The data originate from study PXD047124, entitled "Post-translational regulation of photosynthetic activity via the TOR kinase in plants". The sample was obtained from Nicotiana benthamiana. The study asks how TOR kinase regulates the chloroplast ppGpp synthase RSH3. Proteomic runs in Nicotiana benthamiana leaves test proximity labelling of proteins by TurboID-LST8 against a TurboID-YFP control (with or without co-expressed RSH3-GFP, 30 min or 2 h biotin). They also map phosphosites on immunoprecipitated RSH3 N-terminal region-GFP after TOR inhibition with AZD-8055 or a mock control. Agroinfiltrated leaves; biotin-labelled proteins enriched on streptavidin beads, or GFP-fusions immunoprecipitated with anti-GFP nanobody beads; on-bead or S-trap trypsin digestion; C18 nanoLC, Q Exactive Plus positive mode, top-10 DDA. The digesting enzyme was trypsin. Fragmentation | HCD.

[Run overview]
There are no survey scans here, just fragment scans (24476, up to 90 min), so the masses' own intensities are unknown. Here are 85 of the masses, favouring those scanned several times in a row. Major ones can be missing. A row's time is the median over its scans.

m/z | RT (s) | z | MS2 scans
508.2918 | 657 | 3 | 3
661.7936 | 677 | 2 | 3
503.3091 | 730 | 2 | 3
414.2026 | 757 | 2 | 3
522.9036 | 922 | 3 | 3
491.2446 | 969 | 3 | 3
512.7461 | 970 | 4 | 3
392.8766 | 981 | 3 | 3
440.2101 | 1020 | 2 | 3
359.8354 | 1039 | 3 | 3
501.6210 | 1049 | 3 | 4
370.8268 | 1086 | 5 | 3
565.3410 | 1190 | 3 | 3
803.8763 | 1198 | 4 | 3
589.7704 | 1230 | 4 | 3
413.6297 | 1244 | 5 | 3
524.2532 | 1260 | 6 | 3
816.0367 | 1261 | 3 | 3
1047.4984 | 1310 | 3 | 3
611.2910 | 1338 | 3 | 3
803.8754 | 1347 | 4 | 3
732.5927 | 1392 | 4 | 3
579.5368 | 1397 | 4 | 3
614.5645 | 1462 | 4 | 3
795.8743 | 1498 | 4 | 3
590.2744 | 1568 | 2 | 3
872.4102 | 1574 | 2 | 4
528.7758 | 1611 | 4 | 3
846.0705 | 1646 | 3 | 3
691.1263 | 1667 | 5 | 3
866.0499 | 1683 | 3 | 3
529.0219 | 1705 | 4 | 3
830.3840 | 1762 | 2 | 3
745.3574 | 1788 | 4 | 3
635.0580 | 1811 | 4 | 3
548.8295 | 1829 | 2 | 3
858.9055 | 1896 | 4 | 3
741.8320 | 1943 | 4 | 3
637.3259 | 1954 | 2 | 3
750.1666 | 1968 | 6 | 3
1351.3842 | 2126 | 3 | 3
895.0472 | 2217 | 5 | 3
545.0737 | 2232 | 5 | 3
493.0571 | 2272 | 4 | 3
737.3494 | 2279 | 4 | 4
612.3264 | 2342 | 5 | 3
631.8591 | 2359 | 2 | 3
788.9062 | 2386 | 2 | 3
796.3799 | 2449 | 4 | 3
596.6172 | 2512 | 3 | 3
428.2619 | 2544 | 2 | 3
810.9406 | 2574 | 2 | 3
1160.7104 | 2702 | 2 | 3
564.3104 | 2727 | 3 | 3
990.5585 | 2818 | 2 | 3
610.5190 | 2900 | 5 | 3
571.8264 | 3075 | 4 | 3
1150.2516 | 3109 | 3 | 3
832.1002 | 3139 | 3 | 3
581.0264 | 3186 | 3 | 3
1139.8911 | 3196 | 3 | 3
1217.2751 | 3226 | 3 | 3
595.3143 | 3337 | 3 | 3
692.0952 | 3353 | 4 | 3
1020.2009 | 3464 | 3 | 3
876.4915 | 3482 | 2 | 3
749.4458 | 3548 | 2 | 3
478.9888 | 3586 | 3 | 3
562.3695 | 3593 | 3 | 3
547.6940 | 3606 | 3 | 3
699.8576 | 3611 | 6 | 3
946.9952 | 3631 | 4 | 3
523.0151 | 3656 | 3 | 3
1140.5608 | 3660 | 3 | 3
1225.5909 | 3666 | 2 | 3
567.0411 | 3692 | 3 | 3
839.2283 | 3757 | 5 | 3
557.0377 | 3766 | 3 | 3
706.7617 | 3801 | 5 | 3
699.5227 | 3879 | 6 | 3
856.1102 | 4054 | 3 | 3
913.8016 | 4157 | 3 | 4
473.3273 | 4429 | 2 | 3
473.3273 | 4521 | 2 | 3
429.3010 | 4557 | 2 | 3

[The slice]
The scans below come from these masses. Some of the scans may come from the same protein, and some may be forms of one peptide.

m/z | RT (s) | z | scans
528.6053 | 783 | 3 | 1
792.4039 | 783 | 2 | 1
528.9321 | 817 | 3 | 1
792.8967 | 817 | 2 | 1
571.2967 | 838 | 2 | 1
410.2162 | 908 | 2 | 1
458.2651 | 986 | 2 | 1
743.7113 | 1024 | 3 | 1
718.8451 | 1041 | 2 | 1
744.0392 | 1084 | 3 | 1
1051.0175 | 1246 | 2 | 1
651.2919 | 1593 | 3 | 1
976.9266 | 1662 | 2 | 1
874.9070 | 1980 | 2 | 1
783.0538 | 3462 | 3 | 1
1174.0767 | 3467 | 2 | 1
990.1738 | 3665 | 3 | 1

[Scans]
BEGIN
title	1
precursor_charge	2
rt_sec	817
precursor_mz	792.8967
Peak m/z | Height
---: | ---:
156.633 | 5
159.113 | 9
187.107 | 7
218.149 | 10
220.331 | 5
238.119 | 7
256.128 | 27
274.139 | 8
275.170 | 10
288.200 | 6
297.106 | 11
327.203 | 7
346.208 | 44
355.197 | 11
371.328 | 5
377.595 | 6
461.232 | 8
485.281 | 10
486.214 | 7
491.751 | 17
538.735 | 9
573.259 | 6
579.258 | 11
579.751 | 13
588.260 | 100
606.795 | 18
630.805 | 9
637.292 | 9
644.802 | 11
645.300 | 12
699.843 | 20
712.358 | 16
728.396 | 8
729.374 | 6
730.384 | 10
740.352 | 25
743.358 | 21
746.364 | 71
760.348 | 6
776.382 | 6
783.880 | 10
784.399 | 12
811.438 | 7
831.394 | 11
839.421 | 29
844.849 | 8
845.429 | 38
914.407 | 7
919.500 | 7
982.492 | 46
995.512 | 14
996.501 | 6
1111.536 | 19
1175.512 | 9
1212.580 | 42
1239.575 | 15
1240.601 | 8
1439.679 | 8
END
Peak assignments: 159.11 (a2); 187.11 (b2); 218.15 (y2); 256.13 (b3-H2O); 274.14 (b3); 275.17 (y3); 346.21 (y4); 355.20 (b4-H2O); 461.23 (y5); 491.75 (y10^2); 606.80 (y12^2); 699.84 (y14^2); 712.36 (a7); 740.35 (b7); 743.36 (y15^2); 746.36 (y8); 783.88 (parent-H2O^2); 839.42 (b8); 845.43 (y9); 982.49 (y10); 995.51 (b10); 1111.54 (y11); 1212.58 (y12); 1239.58 (b12)
Match: VSSVTEHVGVQ(deam)DAGAK (very strong, 98%)

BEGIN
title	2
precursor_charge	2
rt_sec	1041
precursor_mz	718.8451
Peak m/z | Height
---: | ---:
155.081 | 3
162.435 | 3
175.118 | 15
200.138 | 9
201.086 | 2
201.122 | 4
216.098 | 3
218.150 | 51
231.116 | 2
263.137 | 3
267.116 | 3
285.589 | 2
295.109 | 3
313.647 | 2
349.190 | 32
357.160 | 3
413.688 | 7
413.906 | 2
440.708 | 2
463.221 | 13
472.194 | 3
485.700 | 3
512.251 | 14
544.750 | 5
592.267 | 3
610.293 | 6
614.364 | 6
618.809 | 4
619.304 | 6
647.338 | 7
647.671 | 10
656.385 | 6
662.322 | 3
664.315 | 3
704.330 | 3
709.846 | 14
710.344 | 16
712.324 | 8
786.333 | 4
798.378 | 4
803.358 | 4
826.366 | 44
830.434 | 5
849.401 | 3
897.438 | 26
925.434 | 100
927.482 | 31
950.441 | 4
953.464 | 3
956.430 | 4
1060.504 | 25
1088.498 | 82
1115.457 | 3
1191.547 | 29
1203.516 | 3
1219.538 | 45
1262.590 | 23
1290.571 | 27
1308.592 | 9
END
Peak assignments: 200.14 (y2-H2O); 201.09 (b2); 201.12 (y2-NH3); 218.15 (y2); 263.14 (internal VY); 267.12 (internal YM-CO); 295.11 (internal YM); 349.19 (y3); 413.69 (b7^2); 463.22 (b8^2); 512.25 (y4); 544.75 (b9^2); 610.29 (y10-NH3^2); 618.81 (y10^2); 662.32 (y11^2); 712.32 (b6); 826.37 (b7); 897.44 (a8); 925.43 (b8); 1060.50 (a9); 1088.50 (b9); 1191.55 (a10); 1219.54 (b10); 1290.57 (b11)
Match: (ac)-ASPREENVYMAK (very strong, 99%)

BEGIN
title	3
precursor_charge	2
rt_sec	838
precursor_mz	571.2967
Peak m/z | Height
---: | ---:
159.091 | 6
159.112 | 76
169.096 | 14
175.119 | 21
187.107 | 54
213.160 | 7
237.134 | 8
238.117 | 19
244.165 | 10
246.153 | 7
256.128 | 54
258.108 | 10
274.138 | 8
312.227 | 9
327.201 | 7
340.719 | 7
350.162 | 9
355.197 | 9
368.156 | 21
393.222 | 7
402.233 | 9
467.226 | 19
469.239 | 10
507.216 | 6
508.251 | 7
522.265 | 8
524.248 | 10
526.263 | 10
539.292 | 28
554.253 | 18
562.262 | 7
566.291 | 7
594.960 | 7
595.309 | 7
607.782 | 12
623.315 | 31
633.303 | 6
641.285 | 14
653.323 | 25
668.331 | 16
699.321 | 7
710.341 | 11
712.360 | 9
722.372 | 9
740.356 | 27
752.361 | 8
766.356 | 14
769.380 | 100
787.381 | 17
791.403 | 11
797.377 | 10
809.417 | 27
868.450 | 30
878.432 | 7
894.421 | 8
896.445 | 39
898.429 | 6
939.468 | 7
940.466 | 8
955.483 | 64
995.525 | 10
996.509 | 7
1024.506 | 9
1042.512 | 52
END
Compared with scan 1, this peptide measures about 443.20 Da lighter. Recurring here: scan 1's b2, b3 and b7. Shifted by that mass: scan 1's y9 to 402.23 (y4 here), y10 to 539.29 (y5 here), y11 to 668.33 (y6 here), y12 to 769.38 (y7 here).
Peak assignments: 159.11 (a2); 169.10 (b2-H2O); 187.11 (b2); 237.13 (internal HV); 256.13 (b3-H2O); 274.14 (b3); 355.20 (b4-H2O); 368.16 (internal TEH); 393.22 (internal HVGV); 402.23 (y4); 467.23 (internal VTEH); 469.24 (y9-H2O^2); 522.27 (y5-NH3); 539.29 (y5); 668.33 (y6); 712.36 (a7); 740.36 (b7); 752.36 (y7-NH3); 769.38 (y7); 868.45 (y8); 878.43 (b9-H2O); 896.45 (b9); 955.48 (y9); 1024.51 (y10-H2O); 1042.51 (y10)
Match: VSSVTEHVGVQ (very strong, 99%)

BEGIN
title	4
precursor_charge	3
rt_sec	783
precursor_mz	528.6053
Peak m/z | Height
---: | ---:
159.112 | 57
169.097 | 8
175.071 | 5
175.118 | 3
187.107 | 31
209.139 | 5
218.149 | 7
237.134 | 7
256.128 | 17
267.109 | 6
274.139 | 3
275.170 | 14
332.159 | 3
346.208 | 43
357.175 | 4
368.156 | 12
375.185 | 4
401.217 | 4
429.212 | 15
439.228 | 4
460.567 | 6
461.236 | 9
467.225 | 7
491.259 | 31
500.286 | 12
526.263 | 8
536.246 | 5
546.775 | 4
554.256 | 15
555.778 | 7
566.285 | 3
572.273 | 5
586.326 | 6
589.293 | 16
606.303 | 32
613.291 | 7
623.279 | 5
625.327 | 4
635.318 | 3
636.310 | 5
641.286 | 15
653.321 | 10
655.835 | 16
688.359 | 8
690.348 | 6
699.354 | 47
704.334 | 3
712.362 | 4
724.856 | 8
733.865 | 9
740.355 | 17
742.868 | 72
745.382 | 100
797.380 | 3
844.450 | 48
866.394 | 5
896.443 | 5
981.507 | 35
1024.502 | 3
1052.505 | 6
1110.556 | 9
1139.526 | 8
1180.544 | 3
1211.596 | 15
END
Relative to scan 1, the neutral mass is about 0.98 Da lighter. Shared peaks include scan 1's b2, b3, b7, y2, y3, y4 and y5. Moved by the same mass, divided by the ion's charge: scan 1's y8 to 745.38, y9 to 844.45, y10 to 981.51, y10^2 to 491.26, y11 to 1110.56.
Peak assignments: 159.11 (a2); 169.10 (b2-H2O); 175.07 (internal SS); 187.11 (b2); 209.14 (internal HV-CO); 218.15 (y2); 237.13 (internal HV); 256.13 (b3-H2O); 267.11 (internal EH); 274.14 (b3); 275.17 (y3); 346.21 (y4); 368.16 (internal TEH); 375.19 (internal SSVT); 461.24 (y5); 467.23 (internal VTEH); 491.26 (y10^2); 546.78 (y11-H2O^2); 555.78 (y11^2); 589.29 (y6); 606.30 (y12^2); 655.84 (y13^2); 688.36 (y7); 690.35 (y14-H2O^2); 699.35 (y14^2); 712.36 (a7); 733.87 (y15-H2O^2); 740.36 (b7); 742.87 (y15^2); 745.38 (y8); 844.45 (y9); 896.44 (b9); 981.51 (y10); 1110.56 (y11); 1211.60 (y12)
Match: VSSVTEHVGVQDAGAK (very strong, 99%)

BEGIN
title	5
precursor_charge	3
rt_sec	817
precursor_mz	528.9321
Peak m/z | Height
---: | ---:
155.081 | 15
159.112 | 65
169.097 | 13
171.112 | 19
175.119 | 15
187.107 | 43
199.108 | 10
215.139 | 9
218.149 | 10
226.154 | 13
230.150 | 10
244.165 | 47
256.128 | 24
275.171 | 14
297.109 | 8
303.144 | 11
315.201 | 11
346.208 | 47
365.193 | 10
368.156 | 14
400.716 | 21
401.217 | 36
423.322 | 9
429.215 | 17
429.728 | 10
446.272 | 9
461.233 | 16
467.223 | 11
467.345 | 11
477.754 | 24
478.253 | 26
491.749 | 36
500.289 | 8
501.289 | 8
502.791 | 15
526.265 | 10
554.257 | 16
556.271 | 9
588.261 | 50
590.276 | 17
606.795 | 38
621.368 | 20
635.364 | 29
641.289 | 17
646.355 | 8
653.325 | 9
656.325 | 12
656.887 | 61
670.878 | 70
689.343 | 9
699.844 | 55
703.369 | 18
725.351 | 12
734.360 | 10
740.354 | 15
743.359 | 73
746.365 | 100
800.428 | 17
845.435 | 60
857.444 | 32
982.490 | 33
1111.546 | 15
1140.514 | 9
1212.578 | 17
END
Same neutral mass as scan 1, in a different charge state and at about the same time. The peaks in common include that scan's y8, y9, y10, y10^2, y12, y12^2, y14^2 and y15^2.
Peak assignments: 159.11 (a2); 169.10 (b2-H2O); 187.11 (b2); 218.15 (y2); 256.13 (b3-H2O); 275.17 (y3); 346.21 (y4); 368.16 (internal TEH); 461.23 (y5); 467.22 (internal VTEH); 491.75 (y10^2); 556.27 (y11^2); 590.28 (y6); 606.80 (y12^2); 656.33 (y13^2); 689.34 (y7); 699.84 (y14^2); 734.36 (y15-H2O^2); 740.35 (b7); 743.36 (y15^2); 746.37 (y8); 845.44 (y9); 982.49 (y10); 1212.58 (y12)
Match: VSSVTEHVGVQ(deam)DAGAK (very strong, 99%)

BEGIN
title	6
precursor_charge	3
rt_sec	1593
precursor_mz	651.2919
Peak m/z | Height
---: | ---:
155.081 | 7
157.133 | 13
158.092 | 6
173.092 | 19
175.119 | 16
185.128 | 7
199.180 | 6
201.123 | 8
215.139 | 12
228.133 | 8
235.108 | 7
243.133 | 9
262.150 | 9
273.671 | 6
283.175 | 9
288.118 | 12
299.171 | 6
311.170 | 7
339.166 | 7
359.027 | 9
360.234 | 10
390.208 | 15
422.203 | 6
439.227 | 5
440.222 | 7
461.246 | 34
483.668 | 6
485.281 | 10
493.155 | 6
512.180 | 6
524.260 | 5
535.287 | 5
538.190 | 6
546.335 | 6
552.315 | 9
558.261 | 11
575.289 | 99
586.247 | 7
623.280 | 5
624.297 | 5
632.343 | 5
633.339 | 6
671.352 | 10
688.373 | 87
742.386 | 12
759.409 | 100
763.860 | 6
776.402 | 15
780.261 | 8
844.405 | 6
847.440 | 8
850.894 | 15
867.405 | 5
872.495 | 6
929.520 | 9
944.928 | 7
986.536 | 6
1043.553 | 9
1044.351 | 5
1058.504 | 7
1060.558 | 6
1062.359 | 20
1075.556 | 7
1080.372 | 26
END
Peak assignments: 155.08 (b2-H2O); 157.13 (internal LA-CO); 158.09 (y1-NH3); 173.09 (b2); 175.12 (y1); 185.13 (internal LA); 228.13 (internal LN); 262.15 (y2); 288.12 (b3); 299.17 (internal ALN); 390.21 (y3); 461.25 (y4); 493.16 (internal DFDD); 558.26 (y5-NH3); 575.29 (y5); 671.35 (y6-NH3); 688.37 (y6); 742.39 (y7-NH3); 759.41 (y7); 780.26 (b7); 872.50 (y8); 929.52 (y9); 986.54 (y10); 1043.55 (y11); 1062.36 (b11-H2O); 1080.37 (b11)
Match: TADFDDDEGGGLALNAQSR (very strong, 99%)

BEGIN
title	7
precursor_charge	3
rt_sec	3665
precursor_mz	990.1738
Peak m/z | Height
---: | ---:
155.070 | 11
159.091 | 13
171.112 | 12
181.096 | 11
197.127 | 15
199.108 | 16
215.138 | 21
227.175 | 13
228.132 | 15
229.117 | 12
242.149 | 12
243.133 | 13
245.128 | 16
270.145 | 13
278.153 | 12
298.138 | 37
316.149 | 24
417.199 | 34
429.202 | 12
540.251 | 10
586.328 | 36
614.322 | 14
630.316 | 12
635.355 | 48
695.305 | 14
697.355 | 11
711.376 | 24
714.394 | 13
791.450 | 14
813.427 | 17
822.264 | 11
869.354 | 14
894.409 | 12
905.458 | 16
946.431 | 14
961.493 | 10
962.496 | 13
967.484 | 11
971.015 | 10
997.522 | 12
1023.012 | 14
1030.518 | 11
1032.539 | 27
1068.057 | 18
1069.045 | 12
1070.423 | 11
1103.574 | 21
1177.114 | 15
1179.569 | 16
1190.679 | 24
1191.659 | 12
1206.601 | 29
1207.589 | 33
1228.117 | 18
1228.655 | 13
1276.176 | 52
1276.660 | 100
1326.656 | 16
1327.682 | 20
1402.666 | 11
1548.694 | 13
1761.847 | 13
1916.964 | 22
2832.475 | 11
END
Peak assignments: 159.09 (imm(W)); 278.15 (y2); 298.14 (b3-H2O); 316.15 (b3); 417.20 (b4); 635.36 (y5); 791.45 (y7); 961.49 (y16^2); 1023.01 (b19-NH3^2); 1032.54 (y18^2); 1068.06 (y19^2); 1103.57 (y20^2); 1177.11 (y21^2); 1206.60 (b23-H2O^2); 1276.18 (y23^2); 1402.67 (b26-NH3^2)
Match: DSLTPTFAAAALFIDNARWDGVPFLMK isolated at M+1 (strong, 90%)

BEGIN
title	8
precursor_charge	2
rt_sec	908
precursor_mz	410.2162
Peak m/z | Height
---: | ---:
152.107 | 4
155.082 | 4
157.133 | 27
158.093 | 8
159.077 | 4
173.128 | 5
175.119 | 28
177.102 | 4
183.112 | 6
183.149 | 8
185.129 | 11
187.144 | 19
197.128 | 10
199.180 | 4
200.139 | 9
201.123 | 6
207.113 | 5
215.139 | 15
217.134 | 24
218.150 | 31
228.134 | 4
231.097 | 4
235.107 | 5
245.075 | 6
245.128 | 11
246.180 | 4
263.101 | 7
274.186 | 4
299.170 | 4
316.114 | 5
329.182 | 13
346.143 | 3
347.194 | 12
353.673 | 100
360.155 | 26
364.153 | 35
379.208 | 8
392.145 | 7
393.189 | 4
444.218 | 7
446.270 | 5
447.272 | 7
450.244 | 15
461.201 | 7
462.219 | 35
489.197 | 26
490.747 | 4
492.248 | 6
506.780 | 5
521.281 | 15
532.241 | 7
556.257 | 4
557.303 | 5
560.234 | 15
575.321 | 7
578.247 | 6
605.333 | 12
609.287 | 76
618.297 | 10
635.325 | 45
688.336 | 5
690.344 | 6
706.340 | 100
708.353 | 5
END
Peak assignments: 183.15 (a2); 200.14 (y2-H2O); 201.12 (y2-NH3); 217.13 (internal PF-CO); 218.15 (y2); 235.11 (internal FD-CO); 245.08 (internal DE); 245.13 (internal PF); 263.10 (internal FD); 316.11 (internal DEA); 329.18 (y3-H2O); 347.19 (y3); 353.67 (y6^2); 360.16 (internal PFD); 392.15 (internal FDE); 462.22 (y4); 489.20 (internal PFDE); 560.23 (internal PFDEA); 609.29 (y5); 706.34 (y6)
Match: IPFDEAK (strong, 95%)

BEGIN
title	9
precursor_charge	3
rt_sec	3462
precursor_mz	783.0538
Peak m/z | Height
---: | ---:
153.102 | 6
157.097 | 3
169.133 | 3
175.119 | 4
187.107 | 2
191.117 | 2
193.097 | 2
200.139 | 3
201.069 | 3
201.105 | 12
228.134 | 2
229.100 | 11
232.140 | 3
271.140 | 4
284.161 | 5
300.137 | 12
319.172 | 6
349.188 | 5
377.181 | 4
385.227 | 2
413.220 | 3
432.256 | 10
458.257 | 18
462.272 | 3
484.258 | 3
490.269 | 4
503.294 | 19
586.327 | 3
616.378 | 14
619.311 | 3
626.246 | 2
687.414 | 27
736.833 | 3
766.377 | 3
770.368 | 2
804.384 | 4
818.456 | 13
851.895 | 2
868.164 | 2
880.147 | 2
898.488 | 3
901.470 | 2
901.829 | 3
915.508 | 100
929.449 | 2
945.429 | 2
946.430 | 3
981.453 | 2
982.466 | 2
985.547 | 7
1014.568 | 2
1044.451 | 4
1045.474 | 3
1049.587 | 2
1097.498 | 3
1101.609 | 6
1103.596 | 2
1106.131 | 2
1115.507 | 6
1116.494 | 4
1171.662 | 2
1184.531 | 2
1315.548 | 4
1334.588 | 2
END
Peak assignments: 157.10 (b2); 175.12 (y1); 187.11 (internal SV); 201.11 (internal PM-CO); 229.10 (internal PM); 232.14 (y2); 284.16 (internal SVP); 300.14 (internal PMA); 319.17 (y3); 349.19 (a4); 377.18 (b4); 413.22 (internal PMAI); 432.26 (y4); 458.26 (y9^2); 462.27 (a5); 484.26 (internal PMAIA); 490.27 (b5); 503.29 (y5); 616.38 (y6); 619.31 (b6); 687.41 (y7); 766.38 (b7); 818.46 (y8); 898.49 (y9-NH3); 915.51 (y9); 1014.57 (y10); 1097.50 (b10-H2O); 1101.61 (y11); 1115.51 (b10)
Match: GVGYIEFYDAMSVPMAIALSGR (very strong, 99%)

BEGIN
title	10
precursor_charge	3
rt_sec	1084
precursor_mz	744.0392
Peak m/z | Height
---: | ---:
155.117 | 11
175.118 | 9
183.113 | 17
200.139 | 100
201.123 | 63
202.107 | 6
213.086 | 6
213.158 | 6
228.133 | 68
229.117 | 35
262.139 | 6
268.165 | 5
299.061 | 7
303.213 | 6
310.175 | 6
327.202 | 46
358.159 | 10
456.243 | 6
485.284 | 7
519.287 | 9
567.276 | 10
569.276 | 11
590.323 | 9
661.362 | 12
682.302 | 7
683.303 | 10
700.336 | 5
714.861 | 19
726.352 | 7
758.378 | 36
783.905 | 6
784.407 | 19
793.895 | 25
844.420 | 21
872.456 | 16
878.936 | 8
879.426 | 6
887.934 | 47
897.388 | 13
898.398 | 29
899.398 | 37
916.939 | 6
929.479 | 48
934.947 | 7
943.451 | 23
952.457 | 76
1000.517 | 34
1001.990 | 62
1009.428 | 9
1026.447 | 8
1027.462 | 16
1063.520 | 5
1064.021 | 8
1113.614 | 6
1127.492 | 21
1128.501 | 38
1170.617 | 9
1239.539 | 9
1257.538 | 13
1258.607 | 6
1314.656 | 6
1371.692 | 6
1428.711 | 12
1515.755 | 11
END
Peak assignments: 200.14 (a2); 201.12 (internal VQ(deam)-CO); 213.16 (internal LV); 228.13 (b2); 229.12 (internal VQ(deam)); 303.21 (y2); 310.18 (b3-NH3); 327.20 (b3); 456.24 (b4); 519.29 (y4); 590.32 (y5); 661.36 (y6); 714.86 (y16^2); 758.38 (y17^2); 793.90 (y18^2); 844.42 (y19^2); 872.46 (y8); 878.94 (y20-H2O^2); 879.43 (y20-NH3^2); 887.93 (y20^2); 929.48 (y9); 943.45 (y21-H2O^2); 952.46 (y21^2); 1000.52 (y10); 1001.99 (y22^2); 1170.62 (y12); 1371.69 (y15); 1428.71 (y16); 1515.76 (y17)
Match: NLVQ(deam)STASGGGSGLAGPNAASERK (very strong, 99%)

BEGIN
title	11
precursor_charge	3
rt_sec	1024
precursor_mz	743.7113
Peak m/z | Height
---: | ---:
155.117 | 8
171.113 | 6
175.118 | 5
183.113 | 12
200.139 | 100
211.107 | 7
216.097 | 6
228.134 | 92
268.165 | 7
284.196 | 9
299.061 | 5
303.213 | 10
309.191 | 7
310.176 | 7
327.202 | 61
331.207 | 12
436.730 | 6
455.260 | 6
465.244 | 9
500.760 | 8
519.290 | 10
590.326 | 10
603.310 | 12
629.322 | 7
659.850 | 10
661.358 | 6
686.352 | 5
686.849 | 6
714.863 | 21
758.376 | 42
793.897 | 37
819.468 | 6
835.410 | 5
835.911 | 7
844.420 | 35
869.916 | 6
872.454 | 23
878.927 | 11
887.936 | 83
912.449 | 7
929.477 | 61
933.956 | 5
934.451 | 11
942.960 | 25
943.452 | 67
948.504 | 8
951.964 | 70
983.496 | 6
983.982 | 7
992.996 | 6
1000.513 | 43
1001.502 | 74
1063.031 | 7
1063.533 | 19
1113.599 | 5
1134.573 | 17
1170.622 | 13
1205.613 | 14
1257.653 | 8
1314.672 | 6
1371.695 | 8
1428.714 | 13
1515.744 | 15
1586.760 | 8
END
Relative to scan 10, this peptide measures about 0.98 Da lighter. The peaks in common include that scan's y15, y16, y16^2, y17, y17^2, y18^2, y19^2 and y20^2. Moved by the same mass, divided by the ion's charge: scan 10's b4 to 455.26, y21^2 to 951.96, y22^2 to 1001.50.
Peak assignments: 171.11 (internal GL); 200.14 (a2); 211.11 (b2-NH3); 216.10 (internal QS); 228.13 (b2); 303.21 (y2); 309.19 (b3-H2O); 310.18 (b3-NH3); 327.20 (b3); 436.73 (y8^2); 455.26 (b4); 465.24 (y9^2); 500.76 (y10^2); 519.29 (y4); 590.33 (y5); 661.36 (y6); 686.35 (y15^2); 686.85 (y15^2 iso1); 714.86 (y16^2); 758.38 (y17^2); 793.90 (y18^2); 835.41 (y19-H2O^2); 835.91 (y19-NH3^2); 844.42 (y19^2); 872.45 (y8); 878.93 (y20-H2O^2); 887.94 (y20^2); 912.45 (y9-NH3); 929.48 (y9); 942.96 (y21-H2O^2); 943.45 (y21-NH3^2); 951.96 (y21^2); 983.50 (y10-NH3); 1000.51 (y10); 1001.50 (y22^2); 1113.60 (y11); 1170.62 (y12); 1257.65 (y13); 1314.67 (y14); 1371.70 (y15); 1428.71 (y16); 1515.74 (y17)
Match: NLVQSTASGGGSGLAGPNAASERK (very strong, 99%)

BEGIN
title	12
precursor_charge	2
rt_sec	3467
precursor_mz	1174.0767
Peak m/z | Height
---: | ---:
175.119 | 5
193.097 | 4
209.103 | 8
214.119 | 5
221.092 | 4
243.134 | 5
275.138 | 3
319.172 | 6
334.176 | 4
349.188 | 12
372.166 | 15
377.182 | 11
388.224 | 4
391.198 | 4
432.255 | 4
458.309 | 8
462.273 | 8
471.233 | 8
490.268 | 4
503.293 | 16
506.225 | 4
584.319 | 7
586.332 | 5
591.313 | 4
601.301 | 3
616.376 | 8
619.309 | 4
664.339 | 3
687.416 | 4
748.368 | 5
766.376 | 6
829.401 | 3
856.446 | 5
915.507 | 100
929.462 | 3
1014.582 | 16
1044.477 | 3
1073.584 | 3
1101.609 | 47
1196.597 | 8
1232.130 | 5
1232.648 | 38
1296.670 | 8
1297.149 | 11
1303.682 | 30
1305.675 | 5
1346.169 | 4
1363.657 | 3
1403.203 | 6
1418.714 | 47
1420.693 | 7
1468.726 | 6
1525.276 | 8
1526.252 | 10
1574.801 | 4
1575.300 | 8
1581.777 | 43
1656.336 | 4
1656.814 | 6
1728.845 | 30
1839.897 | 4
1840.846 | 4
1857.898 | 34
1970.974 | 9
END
The same neutral mass as scan 9, at another charge and at about the same time. Shared peaks include that scan's y3, y4, y5, y6, y7, y9, y10 and y11.
Peak assignments: 175.12 (y1); 193.10 (internal GY-CO); 214.12 (b3); 221.09 (internal GY); 243.13 (internal IE); 319.17 (y3); 334.18 (internal GYI); 349.19 (a4); 377.18 (b4); 432.26 (y4); 462.27 (a5); 490.27 (b5); 503.29 (y5); 591.31 (a6); 601.30 (b6-H2O); 616.38 (y6); 619.31 (b6); 687.42 (y7); 748.37 (b7-H2O); 766.38 (b7); 915.51 (y9); 1014.58 (y10); 1044.48 (b9); 1101.61 (y11); 1232.65 (y12); 1303.68 (y13); 1418.71 (y14); 1581.78 (y15); 1728.85 (y16); 1840.85 (y17-NH3); 1857.90 (y17); 1970.97 (y18)
Match: GVGYIEFYDAMSVPMAIALSGR (very strong, 99%)

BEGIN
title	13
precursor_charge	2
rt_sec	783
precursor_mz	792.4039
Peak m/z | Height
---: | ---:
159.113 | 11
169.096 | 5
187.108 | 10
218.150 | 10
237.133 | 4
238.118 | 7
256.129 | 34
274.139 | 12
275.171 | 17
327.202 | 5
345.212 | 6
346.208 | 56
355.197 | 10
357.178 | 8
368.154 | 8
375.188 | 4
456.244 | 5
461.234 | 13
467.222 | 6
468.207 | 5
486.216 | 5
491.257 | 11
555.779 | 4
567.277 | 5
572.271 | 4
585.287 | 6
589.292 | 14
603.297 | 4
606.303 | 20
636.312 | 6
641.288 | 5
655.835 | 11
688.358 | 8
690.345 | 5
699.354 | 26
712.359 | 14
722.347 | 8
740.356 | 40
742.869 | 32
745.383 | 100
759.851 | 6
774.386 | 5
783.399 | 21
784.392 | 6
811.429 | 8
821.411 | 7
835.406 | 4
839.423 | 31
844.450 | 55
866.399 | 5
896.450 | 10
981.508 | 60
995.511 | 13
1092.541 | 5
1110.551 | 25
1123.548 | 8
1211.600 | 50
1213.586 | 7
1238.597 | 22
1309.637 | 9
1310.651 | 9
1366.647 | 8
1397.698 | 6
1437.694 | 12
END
Same neutral mass as scan 4, at another charge and at about the same time. Shared peaks include that scan's y10^2, y11, y11^2, y12, y12^2, y13^2, y14^2 and y15^2.
Peak assignments: 159.11 (a2); 169.10 (b2-H2O); 187.11 (b2); 218.15 (y2); 237.13 (internal HV); 256.13 (b3-H2O); 274.14 (b3); 275.17 (y3); 346.21 (y4); 355.20 (b4-H2O); 368.15 (internal TEH); 375.19 (internal SSVT); 456.24 (b5-H2O); 461.23 (y5); 467.22 (internal VTEH); 491.26 (y10^2); 555.78 (y11^2); 572.27 (y6-NH3); 585.29 (b6-H2O); 589.29 (y6); 603.30 (b6); 606.30 (y12^2); 655.84 (y13^2); 688.36 (y7); 690.35 (y14-H2O^2); 699.35 (y14^2); 712.36 (a7); 722.35 (b7-H2O); 740.36 (b7); 742.87 (y15^2); 745.38 (y8); 783.40 (parent-H2O^2); 811.43 (a8); 821.41 (b8-H2O); 839.42 (b8); 844.45 (y9); 896.45 (b9); 981.51 (y10); 995.51 (b10); 1092.54 (y11-H2O); 1110.55 (y11); 1211.60 (y12); 1238.60 (b12); 1309.64 (b13); 1310.65 (b13 iso1); 1366.65 (b14); 1397.70 (y14); 1437.69 (b15)
Match: VSSVTEHVGVQDAGAK (very strong, 99%)

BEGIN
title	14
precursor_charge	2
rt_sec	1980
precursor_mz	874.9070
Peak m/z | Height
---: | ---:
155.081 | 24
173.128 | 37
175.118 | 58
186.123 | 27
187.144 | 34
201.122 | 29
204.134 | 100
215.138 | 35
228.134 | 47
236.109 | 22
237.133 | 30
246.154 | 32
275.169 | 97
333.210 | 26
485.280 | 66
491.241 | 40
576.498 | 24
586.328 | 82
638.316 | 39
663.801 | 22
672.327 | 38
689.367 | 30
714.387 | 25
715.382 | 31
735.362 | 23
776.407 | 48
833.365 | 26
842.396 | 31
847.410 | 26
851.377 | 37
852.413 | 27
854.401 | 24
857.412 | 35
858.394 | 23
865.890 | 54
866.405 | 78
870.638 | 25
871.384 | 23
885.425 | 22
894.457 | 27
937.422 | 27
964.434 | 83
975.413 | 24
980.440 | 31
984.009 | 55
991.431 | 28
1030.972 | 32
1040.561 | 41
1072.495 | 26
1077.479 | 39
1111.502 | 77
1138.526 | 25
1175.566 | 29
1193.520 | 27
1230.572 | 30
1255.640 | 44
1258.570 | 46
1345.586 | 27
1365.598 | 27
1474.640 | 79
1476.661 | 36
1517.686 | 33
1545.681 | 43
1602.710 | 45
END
Peak assignments: 155.08 (b2-H2O); 186.12 (y2-H2O); 204.13 (y2); 275.17 (y3); 491.24 (y5); 638.32 (y6); 672.33 (b6); 865.89 (parent-H2O^2); 866.41 (parent-NH3^2); 964.43 (b8); 1077.48 (y9); 1111.50 (b9); 1230.57 (a10); 1258.57 (b10); 1345.59 (b11); 1474.64 (b12); 1517.69 (a13); 1545.68 (b13); 1602.71 (b14)
Match: ATERDVYEFFSQ(deam)AGK (very strong, 99%)

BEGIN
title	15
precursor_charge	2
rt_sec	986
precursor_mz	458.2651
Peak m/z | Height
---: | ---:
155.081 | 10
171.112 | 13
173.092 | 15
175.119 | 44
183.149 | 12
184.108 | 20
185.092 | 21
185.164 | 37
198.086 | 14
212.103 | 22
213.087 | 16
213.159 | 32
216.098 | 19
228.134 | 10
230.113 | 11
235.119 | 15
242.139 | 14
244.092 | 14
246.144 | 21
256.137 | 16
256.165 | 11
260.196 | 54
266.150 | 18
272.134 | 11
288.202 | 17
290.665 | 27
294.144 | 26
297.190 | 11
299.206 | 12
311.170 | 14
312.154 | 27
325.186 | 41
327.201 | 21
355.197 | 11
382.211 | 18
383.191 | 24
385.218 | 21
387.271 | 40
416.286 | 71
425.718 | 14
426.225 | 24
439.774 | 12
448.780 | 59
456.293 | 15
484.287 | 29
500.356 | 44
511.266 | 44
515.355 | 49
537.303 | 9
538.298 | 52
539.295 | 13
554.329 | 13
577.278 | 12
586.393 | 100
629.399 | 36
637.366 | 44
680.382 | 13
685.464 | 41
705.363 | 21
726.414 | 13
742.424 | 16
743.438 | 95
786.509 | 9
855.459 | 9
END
Peak assignments: 155.08 (b2-H2O); 173.09 (b2); 175.12 (y1); 288.20 (y2); 387.27 (y3); 500.36 (y4); 629.40 (y5); 726.41 (y6-NH3); 743.44 (y6)
Match: ATNELVLR (weak, 50%); alternatively ATNELVIR (weak, 50%)

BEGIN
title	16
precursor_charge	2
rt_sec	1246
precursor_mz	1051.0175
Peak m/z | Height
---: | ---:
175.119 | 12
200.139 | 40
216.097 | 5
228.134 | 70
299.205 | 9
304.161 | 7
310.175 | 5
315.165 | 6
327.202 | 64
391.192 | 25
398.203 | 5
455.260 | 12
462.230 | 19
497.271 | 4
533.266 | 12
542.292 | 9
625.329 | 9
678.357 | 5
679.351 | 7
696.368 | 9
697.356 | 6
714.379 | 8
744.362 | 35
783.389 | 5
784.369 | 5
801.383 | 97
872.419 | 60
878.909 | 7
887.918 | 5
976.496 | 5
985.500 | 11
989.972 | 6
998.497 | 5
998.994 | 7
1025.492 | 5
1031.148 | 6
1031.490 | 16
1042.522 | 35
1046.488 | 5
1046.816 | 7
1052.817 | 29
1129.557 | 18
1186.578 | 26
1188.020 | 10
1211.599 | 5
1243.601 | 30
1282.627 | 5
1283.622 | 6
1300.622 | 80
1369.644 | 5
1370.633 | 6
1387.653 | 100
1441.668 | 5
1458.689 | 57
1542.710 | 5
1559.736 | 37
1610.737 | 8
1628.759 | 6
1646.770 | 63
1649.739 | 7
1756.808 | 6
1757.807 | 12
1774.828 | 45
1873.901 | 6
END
Compared with scan 11, this peptide measures about 128.09 Da lighter. Shared peaks include that scan's b2, b3 and b4. Moved by the same mass: that scan's y2 to 175.12 (y1 here), y4 to 391.19 (y3 here), y5 to 462.23 (y4 here), y6 to 533.27 (y5 here), y8 to 744.36 (y7 here).
Peak assignments: 175.12 (y1); 200.14 (a2); 216.10 (internal QS); 228.13 (b2); 299.21 (a3); 304.16 (y2); 310.18 (b3-NH3); 315.17 (internal VQS); 327.20 (b3); 391.19 (y3); 455.26 (b4); 462.23 (y4); 533.27 (y5); 542.29 (b5); 625.33 (b6-H2O); 696.37 (b7-H2O); 697.36 (b7-NH3); 714.38 (b7); 744.36 (y7); 801.38 (y8); 872.42 (y9); 878.91 (y20-H2O^2); 887.92 (y20^2); 985.50 (y10); 1025.49 (y11-NH3); 1042.52 (y11); 1129.56 (y12); 1186.58 (y13); 1211.60 (b14-H2O); 1243.60 (y14); 1282.63 (b15-H2O); 1283.62 (b15-NH3); 1300.62 (y15); 1369.64 (y16-H2O); 1370.63 (y16-NH3); 1387.65 (y16); 1441.67 (y17-NH3); 1458.69 (y17); 1542.71 (y18-NH3); 1559.74 (y18); 1628.76 (y19-H2O); 1646.77 (y19); 1756.81 (y20-H2O); 1757.81 (y20-NH3); 1774.83 (y20); 1873.90 (y21)
Match: NLVQSTASGGGSGLAGPNAASER (very strong, 99%)

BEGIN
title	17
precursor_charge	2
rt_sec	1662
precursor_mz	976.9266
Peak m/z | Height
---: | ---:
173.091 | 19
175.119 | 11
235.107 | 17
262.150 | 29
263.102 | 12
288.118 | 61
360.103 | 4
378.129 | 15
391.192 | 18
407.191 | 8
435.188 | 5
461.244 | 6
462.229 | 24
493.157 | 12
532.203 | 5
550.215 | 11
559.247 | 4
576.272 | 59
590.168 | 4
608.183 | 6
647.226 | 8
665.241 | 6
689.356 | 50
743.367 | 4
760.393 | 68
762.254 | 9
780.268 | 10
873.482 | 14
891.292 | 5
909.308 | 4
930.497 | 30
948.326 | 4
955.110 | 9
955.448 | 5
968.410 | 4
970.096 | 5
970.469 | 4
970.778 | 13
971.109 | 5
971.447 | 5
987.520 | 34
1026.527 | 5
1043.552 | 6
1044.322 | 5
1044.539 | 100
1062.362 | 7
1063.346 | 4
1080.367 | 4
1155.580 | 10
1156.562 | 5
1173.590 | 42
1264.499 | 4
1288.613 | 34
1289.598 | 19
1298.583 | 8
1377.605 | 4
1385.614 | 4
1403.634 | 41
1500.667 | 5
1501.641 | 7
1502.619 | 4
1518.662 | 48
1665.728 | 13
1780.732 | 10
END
Compared with scan 6, the neutral mass is about 0.98 Da heavier. Recurring here: scan 6's b2, b3, b7, b11, y1 and y2. Moved by the same mass: that scan's y3 to 391.19, y4 to 462.23, y5 to 576.27, y6 to 689.36, y7 to 760.39.
Peak assignments: 173.09 (b2); 175.12 (y1); 235.11 (internal DF-CO); 262.15 (y2); 263.10 (internal DF); 288.12 (b3); 360.10 (internal DDE); 378.13 (internal DFD); 391.19 (y3); 407.19 (a4); 435.19 (b4); 462.23 (y4); 493.16 (internal DFDD); 532.20 (b5-H2O); 550.22 (b5); 559.25 (y5-NH3); 576.27 (y5); 647.23 (b6-H2O); 665.24 (b6); 689.36 (y6); 743.37 (y7-NH3); 760.39 (y7); 762.25 (b7-H2O); 780.27 (b7); 873.48 (y8); 891.29 (b8-H2O); 909.31 (b8); 930.50 (y9); 948.33 (b9-H2O); 968.41 (parent-NH3^2); 987.52 (y10); 1026.53 (y11-H2O); 1044.54 (y11); 1062.36 (b11-H2O); 1080.37 (b11); 1155.58 (y12-H2O); 1156.56 (y12-NH3); 1173.59 (y12); 1264.50 (b13); 1288.61 (y13); 1385.61 (y14-H2O); 1403.63 (y14); 1500.67 (y15-H2O); 1501.64 (y15-NH3); 1518.66 (y15); 1665.73 (y16)
Match: TADFDDDEGGGLALNAQ(deam)SR (very strong, 99%)

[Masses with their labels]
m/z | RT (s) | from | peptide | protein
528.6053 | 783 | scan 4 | VSSVTEHVGVQDAGAK | RNA-binding protein 39 (A0A1U7W8I2)
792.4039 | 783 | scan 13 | VSSVTEHVGVQDAGAK | RNA-binding protein 39 (A0A1U7W8I2)
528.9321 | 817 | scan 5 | VSSVTEHVGVQ(deam)DAGAK | RNA-binding protein 39 (A0A1U7W8I2)
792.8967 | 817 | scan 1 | VSSVTEHVGVQ(deam)DAGAK | RNA-binding protein 39 (A0A1U7W8I2)
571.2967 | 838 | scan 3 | VSSVTEHVGVQ | RNA-binding protein 39 (A0A1U7W8I2)
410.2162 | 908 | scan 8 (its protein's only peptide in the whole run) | IPFDEAK | Uncharacterized protein LOC104240871 (A0A1U7XPS9) (rests on one peptide)
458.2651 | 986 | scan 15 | ATNELVLR (I or L uncertain) | Glucose-6-phosphate 1-dehydrogenase, chloroplastic (Q43793)
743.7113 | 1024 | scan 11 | NLVQSTASGGGSGLAGPNAASERK | RNA-binding protein 39 (A0A1U7W8I2)
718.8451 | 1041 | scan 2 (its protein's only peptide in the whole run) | (ac)-ASPREENVYMAK | 14-3-3-like protein 16R (A0A1U7W582) (rests on one peptide)
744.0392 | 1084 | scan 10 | NLVQ(deam)STASGGGSGLAGPNAASERK | RNA-binding protein 39 (A0A1U7W8I2)
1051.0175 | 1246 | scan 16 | NLVQSTASGGGSGLAGPNAASER | RNA-binding protein 39 (A0A1U7W8I2)
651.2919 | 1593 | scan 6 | TADFDDDEGGGLALNAQSR | RNA-binding protein 39 (A0A1U7W8I2)
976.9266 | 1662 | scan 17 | TADFDDDEGGGLALNAQ(deam)SR | RNA-binding protein 39 (A0A1U7W8I2)
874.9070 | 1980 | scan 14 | ATERDVYEFFSQ(deam)AGK | RNA-binding protein 39 (A0A1U7W8I2)
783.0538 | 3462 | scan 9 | GVGYIEFYDAMSVPMAIALSGR | RNA-binding protein 39 (A0A1U7W8I2)
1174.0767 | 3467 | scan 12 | GVGYIEFYDAMSVPMAIALSGR | RNA-binding protein 39 (A0A1U7W8I2)
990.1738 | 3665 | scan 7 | DSLTPTFAAAALFIDNARWDGVPFLMK isolated at M+1 | Glucose-6-phosphate 1-dehydrogenase, chloroplastic (Q43793)

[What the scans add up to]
- Scans 1, 3, 4, 5, 6, 9, 10, 11, 12, 13, 14, 16 and 17: 7 peptides of RNA-binding protein 39 (LOC104224912, A0A1U7W8I2, Nicotiana sylvestris). These scans cover residues 225-239, 256-277, 294-317 and 389-423 of its 582 residues.
- Scans 7 and 15: 2 peptides of Glucose-6-phosphate 1-dehydrogenase, chloroplastic (Q43793, Nicotiana tabacum). These scans cover residues 412-438 and 473-480 of its 593 residues.